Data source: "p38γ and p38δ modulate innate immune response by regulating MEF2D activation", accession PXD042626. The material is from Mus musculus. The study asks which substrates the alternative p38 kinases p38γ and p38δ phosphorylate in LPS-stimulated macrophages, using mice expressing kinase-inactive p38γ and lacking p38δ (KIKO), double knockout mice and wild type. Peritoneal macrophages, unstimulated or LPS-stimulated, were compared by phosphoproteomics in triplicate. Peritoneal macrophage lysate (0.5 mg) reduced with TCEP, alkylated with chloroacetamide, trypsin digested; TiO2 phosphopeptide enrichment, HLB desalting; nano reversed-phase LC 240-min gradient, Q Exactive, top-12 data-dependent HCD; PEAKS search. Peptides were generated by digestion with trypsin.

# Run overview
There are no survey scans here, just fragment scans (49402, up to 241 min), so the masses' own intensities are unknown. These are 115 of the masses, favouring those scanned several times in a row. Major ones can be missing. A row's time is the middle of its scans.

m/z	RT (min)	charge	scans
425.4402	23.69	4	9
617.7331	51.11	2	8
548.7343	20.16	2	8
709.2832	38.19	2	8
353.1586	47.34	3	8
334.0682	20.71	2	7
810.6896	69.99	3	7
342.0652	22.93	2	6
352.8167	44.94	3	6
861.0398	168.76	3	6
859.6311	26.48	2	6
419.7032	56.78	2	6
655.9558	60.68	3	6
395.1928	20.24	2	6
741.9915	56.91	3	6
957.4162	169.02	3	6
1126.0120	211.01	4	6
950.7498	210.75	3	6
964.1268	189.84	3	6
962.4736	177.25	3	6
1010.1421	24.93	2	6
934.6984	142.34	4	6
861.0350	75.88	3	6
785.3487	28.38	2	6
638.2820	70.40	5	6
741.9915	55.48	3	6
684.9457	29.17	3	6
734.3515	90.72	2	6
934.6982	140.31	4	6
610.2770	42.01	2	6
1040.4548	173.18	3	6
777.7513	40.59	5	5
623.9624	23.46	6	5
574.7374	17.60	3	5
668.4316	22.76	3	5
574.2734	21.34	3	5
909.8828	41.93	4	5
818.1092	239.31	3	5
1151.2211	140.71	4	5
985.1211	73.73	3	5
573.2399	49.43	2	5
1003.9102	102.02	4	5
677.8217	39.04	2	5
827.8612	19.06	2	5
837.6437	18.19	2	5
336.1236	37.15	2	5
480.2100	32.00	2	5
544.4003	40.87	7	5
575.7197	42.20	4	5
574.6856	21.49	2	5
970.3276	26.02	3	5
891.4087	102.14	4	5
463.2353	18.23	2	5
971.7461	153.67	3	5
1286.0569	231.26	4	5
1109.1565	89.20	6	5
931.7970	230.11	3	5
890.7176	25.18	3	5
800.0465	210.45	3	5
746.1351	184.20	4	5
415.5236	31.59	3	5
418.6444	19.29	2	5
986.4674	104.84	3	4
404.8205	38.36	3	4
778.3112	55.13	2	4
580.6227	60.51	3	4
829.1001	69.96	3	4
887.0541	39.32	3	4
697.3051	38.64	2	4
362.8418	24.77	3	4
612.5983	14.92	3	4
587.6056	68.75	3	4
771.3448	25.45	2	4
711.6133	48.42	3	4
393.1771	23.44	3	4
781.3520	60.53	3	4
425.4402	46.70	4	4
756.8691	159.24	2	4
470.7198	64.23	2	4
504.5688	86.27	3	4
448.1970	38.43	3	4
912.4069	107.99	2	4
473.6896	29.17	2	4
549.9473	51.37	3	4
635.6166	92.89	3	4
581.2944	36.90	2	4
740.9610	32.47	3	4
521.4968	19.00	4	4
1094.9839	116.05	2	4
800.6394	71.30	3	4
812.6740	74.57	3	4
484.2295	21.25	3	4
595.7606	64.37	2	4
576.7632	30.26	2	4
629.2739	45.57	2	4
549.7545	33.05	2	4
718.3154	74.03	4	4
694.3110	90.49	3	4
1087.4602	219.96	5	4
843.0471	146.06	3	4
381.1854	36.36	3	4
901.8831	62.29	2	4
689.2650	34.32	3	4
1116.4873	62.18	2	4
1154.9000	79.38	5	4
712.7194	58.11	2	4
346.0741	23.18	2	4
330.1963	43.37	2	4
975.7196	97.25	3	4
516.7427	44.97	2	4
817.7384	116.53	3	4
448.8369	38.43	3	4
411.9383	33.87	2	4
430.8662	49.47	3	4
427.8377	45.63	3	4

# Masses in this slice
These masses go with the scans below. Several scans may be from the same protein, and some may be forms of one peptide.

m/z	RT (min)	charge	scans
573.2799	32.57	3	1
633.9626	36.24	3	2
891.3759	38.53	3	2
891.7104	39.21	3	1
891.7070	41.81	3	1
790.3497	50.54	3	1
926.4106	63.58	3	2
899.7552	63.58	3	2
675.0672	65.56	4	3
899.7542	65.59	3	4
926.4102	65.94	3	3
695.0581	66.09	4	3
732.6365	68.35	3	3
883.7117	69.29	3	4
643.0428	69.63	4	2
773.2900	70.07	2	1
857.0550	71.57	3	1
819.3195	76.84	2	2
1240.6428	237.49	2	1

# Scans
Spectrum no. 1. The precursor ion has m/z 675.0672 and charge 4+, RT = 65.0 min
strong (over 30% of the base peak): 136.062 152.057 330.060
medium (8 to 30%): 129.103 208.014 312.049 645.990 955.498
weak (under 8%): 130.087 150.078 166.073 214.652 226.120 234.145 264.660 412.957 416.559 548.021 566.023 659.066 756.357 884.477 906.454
Top candidate: KTARPNSEAPLS(ph)GSEDADDSNKLSK
ID confidence: 25%
Alternatives: KTARPNSEAPLSGS(ph)EDADDSNKLSK (confidence 25%); KTARPNSEAPLSGSEDADDS(ph)NKLSK (confidence 5%)
From: Eukaryotic translation initiation factor 5B (Eif5b, Q05D44), if the peptide is right
Annotated peaks (best match): [(129.10, "y1-H2O"), (130.09, "y1-NH3"), (234.15, "y2"), (906.45, "y8"), (955.50, "b9")]

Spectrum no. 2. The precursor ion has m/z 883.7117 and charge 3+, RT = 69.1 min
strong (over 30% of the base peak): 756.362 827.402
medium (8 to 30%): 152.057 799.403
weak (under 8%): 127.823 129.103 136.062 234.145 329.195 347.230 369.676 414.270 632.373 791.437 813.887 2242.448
Top candidate: TARPNSEAPLS(ph)GS(ph)EDADDSNKLSK
ID confidence: 85%
From: Eukaryotic translation initiation factor 5B (Eif5b, Q05D44)
Annotated peaks: [(129.10, "y1-H2O"), (234.15, "y2"), (329.20, "b3"), (347.23, "y3"), (369.68, "b7-H2O 2+"), (756.36, "b7"), (791.44, "y7"), (799.40, "a8"), (827.40, "b8")]

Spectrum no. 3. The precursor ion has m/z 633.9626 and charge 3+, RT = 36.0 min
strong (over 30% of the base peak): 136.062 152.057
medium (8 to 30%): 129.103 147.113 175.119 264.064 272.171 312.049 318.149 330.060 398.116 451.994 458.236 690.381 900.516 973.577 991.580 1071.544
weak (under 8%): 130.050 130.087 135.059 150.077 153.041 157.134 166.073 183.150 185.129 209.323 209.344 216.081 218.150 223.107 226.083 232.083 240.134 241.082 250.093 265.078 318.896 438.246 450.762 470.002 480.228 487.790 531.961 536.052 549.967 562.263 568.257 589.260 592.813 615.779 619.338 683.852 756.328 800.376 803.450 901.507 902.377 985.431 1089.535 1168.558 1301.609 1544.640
Top candidate: (ac)-SESGSKSS(ph)QPLASKQEK
ID confidence: 50%
Alternatives: (ac)-SESGSKS(ph)SQPLASKQEK (confidence 35%)
From: High mobility group protein HMG-I/HMG-Y (Hmga1, P17095)
Annotated peaks (best match): [(129.10, "y1-H2O"), (130.05, "b1"), (130.09, "y1-NH3"), (147.11, "y1"), (241.08, "b2-H2O"), (450.76, "y8 2+"), (592.81, "y11-H3PO4 2+"), (619.34, "y5"), (690.38, "y6"), (900.52, "y8"), (902.38, "b9-H3PO4")]

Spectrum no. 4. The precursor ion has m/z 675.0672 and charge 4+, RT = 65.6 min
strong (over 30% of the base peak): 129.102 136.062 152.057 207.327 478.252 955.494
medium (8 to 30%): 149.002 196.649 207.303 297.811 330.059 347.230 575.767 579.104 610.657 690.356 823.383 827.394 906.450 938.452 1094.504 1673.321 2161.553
Top candidate: KTARPNSEAPLS(ph)GSEDADDSNKLSK
ID confidence: 30%
Alternatives: KTARPNSEAPLSGS(ph)EDADDSNKLSK (confidence 25%)
From: Eukaryotic translation initiation factor 5B (Eif5b, Q05D44), if the peptide is right
Annotated peaks (best match): [(129.10, "y1-H2O"), (347.23, "y3"), (478.25, "b9 2+"), (906.45, "y8"), (955.49, "b9")]

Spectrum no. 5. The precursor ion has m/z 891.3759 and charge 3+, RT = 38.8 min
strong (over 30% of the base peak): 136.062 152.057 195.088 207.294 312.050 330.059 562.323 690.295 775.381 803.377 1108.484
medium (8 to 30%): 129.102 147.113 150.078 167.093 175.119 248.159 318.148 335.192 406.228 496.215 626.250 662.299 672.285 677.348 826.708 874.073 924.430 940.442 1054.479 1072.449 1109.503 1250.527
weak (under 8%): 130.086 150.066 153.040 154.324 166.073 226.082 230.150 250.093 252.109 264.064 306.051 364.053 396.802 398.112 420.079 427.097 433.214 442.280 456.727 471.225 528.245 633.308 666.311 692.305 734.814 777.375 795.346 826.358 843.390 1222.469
Top candidate: HGPSSSHIHNTGADS(ph)PSC(cam)SNGVASTK
ID confidence: 65%
Alternatives: HGPSSSHIHNTGADSPS(ph)C(cam)SNGVASTK (confidence 15%); HGPSSSHIHNT(ph)GADSPSC(cam)SNGVASTK (confidence 5%)
From: Ran-binding protein 10 (Ranbp10, Q6VN19)
Annotated peaks (best match): [(129.10, "y1-H2O"), (130.09, "y1-NH3"), (147.11, "y1"), (167.09, "a2"), (195.09, "b2"), (230.15, "y2-H2O"), (248.16, "y2"), (335.19, "y3"), (406.23, "y4"), (496.22, "internal PSSSH"), (562.32, "y6"), (662.30, "a7"), (672.29, "b7-H2O"), (690.30, "b7"), (775.38, "a8"), (803.38, "b8"), (826.36, "b17-H3PO4 2+"), (940.44, "b9"), (1054.48, "b10")]

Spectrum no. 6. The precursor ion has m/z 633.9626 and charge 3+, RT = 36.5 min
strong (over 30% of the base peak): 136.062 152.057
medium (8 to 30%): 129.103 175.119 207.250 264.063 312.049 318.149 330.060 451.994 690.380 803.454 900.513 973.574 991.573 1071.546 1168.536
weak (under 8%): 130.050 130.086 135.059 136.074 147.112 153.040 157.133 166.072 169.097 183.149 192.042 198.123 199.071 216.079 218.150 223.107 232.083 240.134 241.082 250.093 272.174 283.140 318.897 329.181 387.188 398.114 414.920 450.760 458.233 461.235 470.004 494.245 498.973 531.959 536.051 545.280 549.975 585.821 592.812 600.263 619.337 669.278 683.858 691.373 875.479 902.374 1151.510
Top candidate: (ac)-SESGSKS(ph)SQPLASKQEK
ID confidence: 40%
Alternatives: (ac)-SESGSKSS(ph)QPLASKQEK (confidence 35%); (ac)-SESGS(ph)KSSQPLASKQEK (confidence 5%)
From: High mobility group protein HMG-I/HMG-Y (Hmga1, P17095)
Annotated peaks (best match): [(129.10, "y1-H2O"), (130.05, "b1"), (130.09, "y1-NH3"), (147.11, "y1"), (241.08, "b2-H2O"), (387.19, "y3-NH3"), (450.76, "y8 2+"), (592.81, "y11-H3PO4 2+"), (600.26, "b6-H2O"), (619.34, "y5"), (690.38, "y6"), (803.45, "y7"), (900.51, "y8"), (902.37, "b9-H3PO4")]

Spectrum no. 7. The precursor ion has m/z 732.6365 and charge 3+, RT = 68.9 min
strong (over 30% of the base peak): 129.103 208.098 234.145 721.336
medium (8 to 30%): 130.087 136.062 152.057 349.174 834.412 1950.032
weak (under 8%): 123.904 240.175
Top candidate: KTS(ph)FDENDSEELEDKDSK
ID confidence: 25%
Alternatives: KTSFDENDS(ph)EELEDKDSK (confidence 25%); KT(ph)SFDENDSEELEDKDSK (confidence 10%)
From: Eukaryotic translation initiation factor 5B (Eif5b, Q05D44), if the peptide is right
Annotated peaks (best match): [(129.10, "y1-H2O"), (130.09, "y1-NH3"), (234.15, "y2"), (349.17, "y3"), (721.34, "y6"), (834.41, "y7")]

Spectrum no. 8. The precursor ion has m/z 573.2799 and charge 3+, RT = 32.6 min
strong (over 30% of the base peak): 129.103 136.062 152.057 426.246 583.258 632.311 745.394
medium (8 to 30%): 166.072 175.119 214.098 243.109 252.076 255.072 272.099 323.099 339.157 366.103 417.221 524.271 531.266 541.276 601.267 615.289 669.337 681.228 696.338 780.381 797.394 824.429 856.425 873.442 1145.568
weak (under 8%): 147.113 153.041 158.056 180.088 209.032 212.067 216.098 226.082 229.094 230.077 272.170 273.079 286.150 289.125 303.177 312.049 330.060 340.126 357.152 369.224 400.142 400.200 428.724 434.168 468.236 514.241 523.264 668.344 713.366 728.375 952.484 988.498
Top candidate: RGS(ph)QGDIKQQNGPPR
ID confidence: 99%
From: PDZ and LIM domain protein 5 (Pdlim5, Q8CI51)
Annotated peaks: [(175.12, "y1"), (272.17, "y2"), (369.22, "y3"), (426.25, "y4"), (468.24, "b5-H3PO4"), (523.26, "y5-NH3"), (583.26, "b6-H3PO4"), (668.34, "y6"), (669.34, "y12 2+"), (681.23, "b6"), (696.34, "b7-H3PO4"), (824.43, "b8-H3PO4"), (952.48, "b9-H3PO4")]

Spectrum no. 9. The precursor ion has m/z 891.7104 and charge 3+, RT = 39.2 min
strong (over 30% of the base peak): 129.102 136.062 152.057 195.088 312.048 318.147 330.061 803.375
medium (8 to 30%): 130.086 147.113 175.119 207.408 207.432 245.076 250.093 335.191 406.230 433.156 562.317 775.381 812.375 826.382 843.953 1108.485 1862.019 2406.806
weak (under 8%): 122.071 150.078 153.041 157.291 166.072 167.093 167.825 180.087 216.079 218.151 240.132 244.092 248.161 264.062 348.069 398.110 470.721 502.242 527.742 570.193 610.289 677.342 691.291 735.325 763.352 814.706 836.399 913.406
Top candidate: HGPSSSHIHNT(ph)GADSPSC(cam)SN(deam)GVASTK
ID confidence: 85%
From: Ran-binding protein 10 (Ranbp10, Q6VN19)
Annotated peaks: [(129.10, "y1-H2O"), (130.09, "y1-NH3"), (147.11, "y1"), (167.09, "a2"), (195.09, "b2"), (244.09, "internal GAD"), (248.16, "y2"), (335.19, "y3"), (406.23, "y4"), (470.72, "b9 2+"), (527.74, "b10 2+"), (562.32, "y6"), (677.34, "y7"), (691.29, "y14 2+"), (775.38, "a8"), (803.38, "b8"), (1108.49, "y11")]

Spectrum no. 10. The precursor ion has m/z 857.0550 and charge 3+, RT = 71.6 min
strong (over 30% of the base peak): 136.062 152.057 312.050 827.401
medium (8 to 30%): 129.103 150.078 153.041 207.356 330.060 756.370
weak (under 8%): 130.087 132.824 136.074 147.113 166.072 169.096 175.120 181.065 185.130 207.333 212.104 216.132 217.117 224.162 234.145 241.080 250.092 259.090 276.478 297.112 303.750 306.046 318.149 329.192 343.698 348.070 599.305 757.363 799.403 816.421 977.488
Top candidate: TARPNSEAPLS(ph)GSEDADDSNKLSK
ID confidence: 45%
Alternatives: TARPNSEAPLSGS(ph)EDADDSNKLSK (confidence 45%)
From: Eukaryotic translation initiation factor 5B (Eif5b, Q05D44)
Annotated peaks (best match): [(129.10, "y1-H2O"), (130.09, "y1-NH3"), (147.11, "y1"), (216.13, "y2-H2O"), (217.12, "y2-NH3"), (234.15, "y2"), (329.19, "b3"), (756.37, "b7"), (799.40, "a8"), (827.40, "b8"), (977.49, "y9")]

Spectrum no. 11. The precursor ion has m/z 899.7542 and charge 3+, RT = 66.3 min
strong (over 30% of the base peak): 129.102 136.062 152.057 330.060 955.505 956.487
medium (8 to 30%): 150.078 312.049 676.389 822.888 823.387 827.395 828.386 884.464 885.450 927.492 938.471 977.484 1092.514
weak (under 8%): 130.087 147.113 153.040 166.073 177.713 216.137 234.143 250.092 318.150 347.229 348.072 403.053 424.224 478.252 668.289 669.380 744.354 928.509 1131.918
Top candidate: KTARPNSEAPLS(ph)GSEDADDSNKLSK
ID confidence: 45%
Alternatives: KTARPNSEAPLSGS(ph)EDADDSNKLSK (confidence 40%)
From: Eukaryotic translation initiation factor 5B (Eif5b, Q05D44)
Annotated peaks (best match): [(129.10, "y1-H2O"), (130.09, "y1-NH3"), (147.11, "y1"), (216.14, "y2-H2O"), (234.14, "y2"), (347.23, "y3"), (478.25, "b9 2+"), (676.39, "y6"), (822.89, "y16-H3PO4 2+"), (884.46, "b8"), (938.47, "b9-NH3"), (955.51, "b9"), (977.48, "y9"), (1092.51, "y10")]

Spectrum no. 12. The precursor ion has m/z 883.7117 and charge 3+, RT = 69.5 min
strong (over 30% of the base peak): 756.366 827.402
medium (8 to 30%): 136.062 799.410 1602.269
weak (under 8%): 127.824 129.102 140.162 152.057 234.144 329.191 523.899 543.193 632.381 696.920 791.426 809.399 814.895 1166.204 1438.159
The same precursor as scan 2 and at about the same time. The peaks in common include that scan's b3, b7, b8, y2 and y7.
Top candidate: TARPNSEAPLS(ph)GS(ph)EDADDSNKLSK
ID confidence: 55%
From: Eukaryotic translation initiation factor 5B (Eif5b, Q05D44), if the peptide is right
Annotated peaks: [(129.10, "y1-H2O"), (234.14, "y2"), (329.19, "b3"), (756.37, "b7"), (791.43, "y7"), (799.41, "a8"), (809.40, "b8-H2O"), (827.40, "b8")]

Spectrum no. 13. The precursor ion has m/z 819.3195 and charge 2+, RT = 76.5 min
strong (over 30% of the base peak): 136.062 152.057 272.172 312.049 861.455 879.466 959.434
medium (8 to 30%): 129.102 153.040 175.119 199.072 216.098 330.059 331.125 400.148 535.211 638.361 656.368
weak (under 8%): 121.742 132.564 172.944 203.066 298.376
Top candidate: SQDS(ph)YPGSPSLS(ph)PR
ID confidence: 55%
Alternatives: SQDSYPGS(ph)PSLS(ph)PR (confidence 25%); SQDS(ph)YPGSPS(ph)LSPR (confidence 5%); SQDS(ph)YPGS(ph)PSLSPR (confidence 5%)
From: Ran-binding protein 10 (Ranbp10, Q6VN19)
Annotated peaks (best match): [(175.12, "y1"), (199.07, "b2-NH3"), (216.10, "b2"), (272.17, "y2"), (331.13, "b3"), (400.15, "b4-H3PO4"), (638.36, "y6-H3PO4"), (879.47, "y9-H3PO4"), (959.43, "y9-H2O")]

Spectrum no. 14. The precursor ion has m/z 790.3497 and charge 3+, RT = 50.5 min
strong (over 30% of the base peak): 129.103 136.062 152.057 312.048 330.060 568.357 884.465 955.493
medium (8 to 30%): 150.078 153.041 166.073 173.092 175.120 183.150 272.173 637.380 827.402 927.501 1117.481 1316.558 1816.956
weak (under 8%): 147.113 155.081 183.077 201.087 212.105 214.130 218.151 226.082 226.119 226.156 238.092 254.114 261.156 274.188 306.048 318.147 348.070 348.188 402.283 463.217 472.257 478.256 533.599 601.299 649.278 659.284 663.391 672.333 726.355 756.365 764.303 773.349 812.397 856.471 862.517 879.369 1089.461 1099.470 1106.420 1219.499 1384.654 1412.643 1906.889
Top candidate: KTARPNSEAPLS(ph)GSEDADDSNK
ID confidence: 50%
Alternatives: KTARPNSEAPLSGS(ph)EDADDSNK (confidence 40%)
From: Eukaryotic translation initiation factor 5B (Eif5b, Q05D44)
Annotated peaks (best match): [(129.10, "y1-H2O"), (147.11, "y1"), (261.16, "y2"), (348.19, "y3"), (463.22, "y4"), (478.26, "b9 2+"), (649.28, "y6"), (764.30, "y7"), (884.47, "b8"), (927.50, "a9"), (955.49, "b9"), (1106.42, "y11-H3PO4"), (1219.50, "y12-H3PO4"), (1316.56, "y13-H3PO4")]

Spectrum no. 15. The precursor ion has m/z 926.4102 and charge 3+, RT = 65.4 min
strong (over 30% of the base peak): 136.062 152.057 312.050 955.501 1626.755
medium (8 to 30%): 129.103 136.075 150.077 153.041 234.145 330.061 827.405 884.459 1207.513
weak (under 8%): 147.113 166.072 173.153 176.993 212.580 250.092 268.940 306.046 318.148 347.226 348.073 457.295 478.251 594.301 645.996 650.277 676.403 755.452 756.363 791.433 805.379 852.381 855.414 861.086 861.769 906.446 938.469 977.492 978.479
Relative to scan 2, this peptide measures about 128.10 Da heavier. Shared peaks include scan 2's y2, y3 and y7. Moved by the same mass: scan 2's b3 to 457.30 (b4 here), b7 to 884.46 (b8 here), b8 to 955.50 (b9 here).
Top candidate: KTARPNSEAPLS(ph)GS(ph)EDADDSNKLSK
ID confidence: 90%
From: Eukaryotic translation initiation factor 5B (Eif5b, Q05D44)
Annotated peaks: [(129.10, "y1-H2O"), (147.11, "y1"), (234.15, "y2"), (347.23, "y3"), (457.30, "b4"), (478.25, "b9 2+"), (676.40, "y6"), (791.43, "y7"), (884.46, "b8"), (906.45, "y8"), (938.47, "b9-NH3"), (955.50, "b9"), (977.49, "y9")]

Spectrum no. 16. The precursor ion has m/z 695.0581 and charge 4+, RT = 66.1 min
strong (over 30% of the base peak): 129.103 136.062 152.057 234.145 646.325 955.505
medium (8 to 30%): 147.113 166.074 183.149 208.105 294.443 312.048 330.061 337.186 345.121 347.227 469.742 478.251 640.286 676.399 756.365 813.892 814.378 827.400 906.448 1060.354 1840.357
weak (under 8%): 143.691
Same neutral mass as scan 15, at another charge. Shared peaks include that scan's b9, b9 2+, y1, y2, y3, y6 and y8.
Top candidate: KTARPNSEAPLS(ph)GS(ph)EDADDSNKLSK
ID confidence: 85%
From: Eukaryotic translation initiation factor 5B (Eif5b, Q05D44)
Annotated peaks: [(129.10, "y1-H2O"), (147.11, "y1"), (234.15, "y2"), (347.23, "y3"), (469.74, "b9-NH3 2+"), (478.25, "b9 2+"), (676.40, "y6"), (906.45, "y8"), (955.51, "b9")]

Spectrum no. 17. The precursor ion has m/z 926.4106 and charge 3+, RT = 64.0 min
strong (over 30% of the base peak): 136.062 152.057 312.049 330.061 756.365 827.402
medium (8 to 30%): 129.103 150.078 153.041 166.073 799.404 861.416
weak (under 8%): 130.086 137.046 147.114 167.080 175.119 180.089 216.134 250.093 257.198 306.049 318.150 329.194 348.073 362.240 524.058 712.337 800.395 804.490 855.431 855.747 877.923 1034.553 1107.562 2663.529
Compared with scan 2, the neutral mass is about 128.10 Da heavier. Shared peaks include that scan's b3, b7 and b8. Moved by the same mass: that scan's y2 to 362.24 (y3 here).
Top candidate: TARPNSEAPLS(ph)GS(ph)EDADDSNKLSKK
ID confidence: 90%
From: Eukaryotic translation initiation factor 5B (Eif5b, Q05D44)
Annotated peaks: [(129.10, "y1-H2O"), (130.09, "y1-NH3"), (147.11, "y1"), (257.20, "y2-H2O"), (329.19, "b3"), (362.24, "y3"), (756.37, "b7"), (799.40, "a8"), (804.49, "y7"), (827.40, "b8"), (1034.55, "y9")]

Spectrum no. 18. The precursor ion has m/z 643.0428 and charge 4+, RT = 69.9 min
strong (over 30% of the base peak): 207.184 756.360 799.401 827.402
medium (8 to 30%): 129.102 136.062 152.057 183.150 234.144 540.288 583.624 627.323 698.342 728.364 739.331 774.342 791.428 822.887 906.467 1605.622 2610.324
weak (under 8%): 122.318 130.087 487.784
Top candidate: TARPNSEAPLS(ph)GSEDADDSNKLSK
ID confidence: 50%
Alternatives: TARPNSEAPLSGS(ph)EDADDSNKLSK (confidence 40%)
From: Eukaryotic translation initiation factor 5B (Eif5b, Q05D44)
Annotated peaks (best match): [(129.10, "y1-H2O"), (130.09, "y1-NH3"), (234.14, "y2"), (540.29, "b5"), (627.32, "b6"), (739.33, "b14 2+"), (756.36, "b7"), (791.43, "y7"), (822.89, "y16-H3PO4 2+"), (827.40, "b8"), (906.47, "y8")]

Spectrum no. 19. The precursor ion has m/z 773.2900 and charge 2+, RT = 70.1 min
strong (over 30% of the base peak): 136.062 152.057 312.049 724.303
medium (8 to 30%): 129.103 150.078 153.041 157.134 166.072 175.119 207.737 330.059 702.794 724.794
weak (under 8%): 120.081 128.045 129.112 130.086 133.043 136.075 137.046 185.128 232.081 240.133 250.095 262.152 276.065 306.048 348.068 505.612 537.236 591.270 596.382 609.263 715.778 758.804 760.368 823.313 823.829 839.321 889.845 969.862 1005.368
Top candidate: RGYS(ph)YDDSMESR
ID confidence: 45%
Alternatives: RGY(ph)SYDDSMESR (confidence 30%); RGYSY(ph)DDSMESR (confidence 15%)
From: Pre-mRNA-splicing factor CWC22 homolog (Cwc22, Q8C5N3)
Annotated peaks (best match): [(129.11, "a1"), (136.08, "Y immonium"), (175.12, "y1"), (262.15, "y2"), (609.26, "y5"), (724.30, "y6"), (839.32, "y7")]

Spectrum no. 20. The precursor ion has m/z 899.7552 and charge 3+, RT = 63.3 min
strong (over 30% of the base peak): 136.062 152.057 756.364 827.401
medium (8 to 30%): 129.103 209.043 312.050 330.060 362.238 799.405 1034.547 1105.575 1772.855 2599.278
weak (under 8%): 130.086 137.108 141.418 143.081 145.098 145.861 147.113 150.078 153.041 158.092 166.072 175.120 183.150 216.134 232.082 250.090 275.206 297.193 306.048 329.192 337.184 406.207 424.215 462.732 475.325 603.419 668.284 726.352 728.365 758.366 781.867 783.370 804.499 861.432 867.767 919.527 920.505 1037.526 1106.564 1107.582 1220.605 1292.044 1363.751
Relative to scan 17, this peptide measures about 79.97 Da lighter. The peaks in common include that scan's b3, b7, b8, y1, y3, y7 and y9.
Top candidate: TARPNSEAPLS(ph)GSEDADDSNKLSKK
ID confidence: 70%
Alternatives: TARPNSEAPLSGS(ph)EDADDSNKLSKK (confidence 25%)
From: Eukaryotic translation initiation factor 5B (Eif5b, Q05D44)
Annotated peaks (best match): [(129.10, "y1-H2O"), (130.09, "y1-NH3"), (145.10, "a2"), (147.11, "y1"), (216.13, "internal SK"), (275.21, "y2"), (329.19, "b3"), (362.24, "y3"), (462.73, "b9 2+"), (475.33, "y4"), (603.42, "y5"), (728.37, "a7"), (756.36, "b7"), (781.87, "y15-H3PO4 2+"), (783.37, "b16-H3PO4 2+"), (799.41, "a8"), (804.50, "y7"), (827.40, "b8"), (919.53, "y8"), (1034.55, "y9"), (1037.53, "b10"), (1105.58, "y10"), (1106.56, "b11-H3PO4"), (1220.61, "y11"), (1772.86, "y17-H3PO4")]

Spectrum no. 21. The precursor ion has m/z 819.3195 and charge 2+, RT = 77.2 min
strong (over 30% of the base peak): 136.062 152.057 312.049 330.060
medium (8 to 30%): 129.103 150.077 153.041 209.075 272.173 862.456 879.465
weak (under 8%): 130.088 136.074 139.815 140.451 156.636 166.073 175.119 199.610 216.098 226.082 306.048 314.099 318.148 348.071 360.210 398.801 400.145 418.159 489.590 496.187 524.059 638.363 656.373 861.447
Top candidate: SQDSY(ph)PGS(ph)PSLSPR
ID confidence: 40%
Alternatives: SQDS(ph)YPGS(ph)PSLSPR (confidence 30%); SQDSY(ph)PGSPSLS(ph)PR (confidence 10%); SQDS(ph)YPGSPSLS(ph)PR (confidence 5%)
From: Ran-binding protein 10 (Ranbp10, Q6VN19)
Annotated peaks (best match): [(136.07, "Y immonium"), (175.12, "y1"), (216.10, "b2"), (272.17, "y2"), (314.10, "b3-NH3"), (400.15, "b4-H2O"), (418.16, "b4"), (638.36, "y6-H2O"), (656.37, "y6"), (879.47, "y9-H3PO4")]

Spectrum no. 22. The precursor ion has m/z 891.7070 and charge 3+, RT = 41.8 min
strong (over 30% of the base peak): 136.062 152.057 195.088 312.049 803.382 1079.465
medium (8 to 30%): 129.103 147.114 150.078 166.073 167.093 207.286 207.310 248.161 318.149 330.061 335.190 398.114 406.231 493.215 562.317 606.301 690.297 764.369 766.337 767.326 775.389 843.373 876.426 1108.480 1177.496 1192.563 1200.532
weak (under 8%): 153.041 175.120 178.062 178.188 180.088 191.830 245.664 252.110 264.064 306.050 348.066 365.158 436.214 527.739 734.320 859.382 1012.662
The same precursor as scan 9, but 3 min later. A modification may sit on another residue here, which would move the fragments between the two sites. Recurring here: that scan's b2, b8, b10 2+, y1, y2, y3, y4 and y6.
Top candidate: HGPSSSHIHNTGADSPSC(cam)S(ph)N(deam)GVASTK
ID confidence: 70%
Alternatives: HGPSSSHIHNTGADS(ph)PSC(cam)SNGVASTK isolated at M+1 (confidence 10%); HGPSSSHIHN(deam)TGADSPSC(cam)S(ph)NGVASTK (confidence 5%)
From: Ran-binding protein 10 (Ranbp10, Q6VN19)
Annotated peaks (best match): [(129.10, "y1-H2O"), (147.11, "y1"), (167.09, "a2"), (195.09, "b2"), (248.16, "y2"), (335.19, "y3"), (406.23, "y4"), (527.74, "b10 2+"), (562.32, "y6"), (690.30, "b7"), (734.32, "b15-H2O 2+"), (775.39, "a8"), (803.38, "b8")]

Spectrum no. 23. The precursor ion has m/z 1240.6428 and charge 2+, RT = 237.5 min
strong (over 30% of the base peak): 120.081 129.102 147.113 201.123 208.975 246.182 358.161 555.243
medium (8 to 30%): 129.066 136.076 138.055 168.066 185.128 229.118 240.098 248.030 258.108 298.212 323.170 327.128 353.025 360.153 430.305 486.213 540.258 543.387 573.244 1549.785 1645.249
Top candidate: DIEQSIKSETSGSFEDALLAIVK
ID confidence: 90%
From: Annexin A4 (Anxa4, P97429)
Annotated peaks: [(120.08, "F immonium"), (129.10, "y1-H2O"), (147.11, "y1"), (185.13, "internal AL"), (201.12, "a2"), (229.12, "b2"), (240.10, "internal EQ-H2O"), (246.18, "y2"), (258.11, "internal EQ"), (298.21, "internal ALL"), (358.16, "b3"), (430.31, "y4"), (543.39, "y5"), (555.24, "b5-H2O")]

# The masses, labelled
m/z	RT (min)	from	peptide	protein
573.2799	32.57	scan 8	RGS(ph)QGDIKQQNGPPR	Pdlim5
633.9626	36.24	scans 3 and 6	(ac)-SESGSKSS(ph)QPLASKQEK (site uncertain)	Hmga1
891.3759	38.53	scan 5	HGPSSSHIHNTGADS(ph)PSC(cam)SNGVASTK (site uncertain)	Ranbp10
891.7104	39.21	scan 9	HGPSSSHIHNT(ph)GADSPSC(cam)SN(deam)GVASTK	Ranbp10
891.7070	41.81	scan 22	HGPSSSHIHNTGADSPSC(cam)S(ph)N(deam)GVASTK (modification uncertain)	Ranbp10
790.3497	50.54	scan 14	KTARPNSEAPLS(ph)GSEDADDSNK (site uncertain)	Eif5b
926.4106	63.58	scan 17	TARPNSEAPLS(ph)GS(ph)EDADDSNKLSKK	Eif5b
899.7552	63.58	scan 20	TARPNSEAPLS(ph)GSEDADDSNKLSKK (site uncertain)	Eif5b
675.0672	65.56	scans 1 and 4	KTARPNSEAPLS(ph)GSEDADDSNKLSK (only a guess)	Eif5b, if the peptide is right
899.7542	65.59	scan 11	KTARPNSEAPLS(ph)GSEDADDSNKLSK (site uncertain)	Eif5b
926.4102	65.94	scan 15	KTARPNSEAPLS(ph)GS(ph)EDADDSNKLSK	Eif5b
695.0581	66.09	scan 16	KTARPNSEAPLS(ph)GS(ph)EDADDSNKLSK	Eif5b
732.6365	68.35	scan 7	KTS(ph)FDENDSEELEDKDSK (only a guess)	Eif5b, if the peptide is right
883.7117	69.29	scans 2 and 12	TARPNSEAPLS(ph)GS(ph)EDADDSNKLSK	Eif5b
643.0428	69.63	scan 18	TARPNSEAPLS(ph)GSEDADDSNKLSK (site uncertain)	Eif5b
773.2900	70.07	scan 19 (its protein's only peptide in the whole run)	RGYS(ph)YDDSMESR (site uncertain)	Cwc22 (rests on one peptide)
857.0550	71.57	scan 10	TARPNSEAPLS(ph)GSEDADDSNKLSK (site uncertain)	Eif5b
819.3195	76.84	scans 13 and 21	SQDS(ph)YPGSPSLS(ph)PR (site uncertain)	Ranbp10
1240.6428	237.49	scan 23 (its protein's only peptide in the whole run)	DIEQSIKSETSGSFEDALLAIVK	Anxa4 (rests on one peptide)

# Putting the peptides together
- Scans 2, 10, 11, 14, 15, 16, 17, 18 and 20: 4 peptides of Eukaryotic translation initiation factor 5B (Eif5b, Q05D44). These scans cover residues 126-151 of its 1216 residues. Scans 1, 4, 7 and 12 may belong here too.
- Scans 5, 9, 13, 21 and 22: 2 peptides of Ran-binding protein 10 (Ranbp10, Q6VN19). These scans cover residues 358-397 of its 620 residues.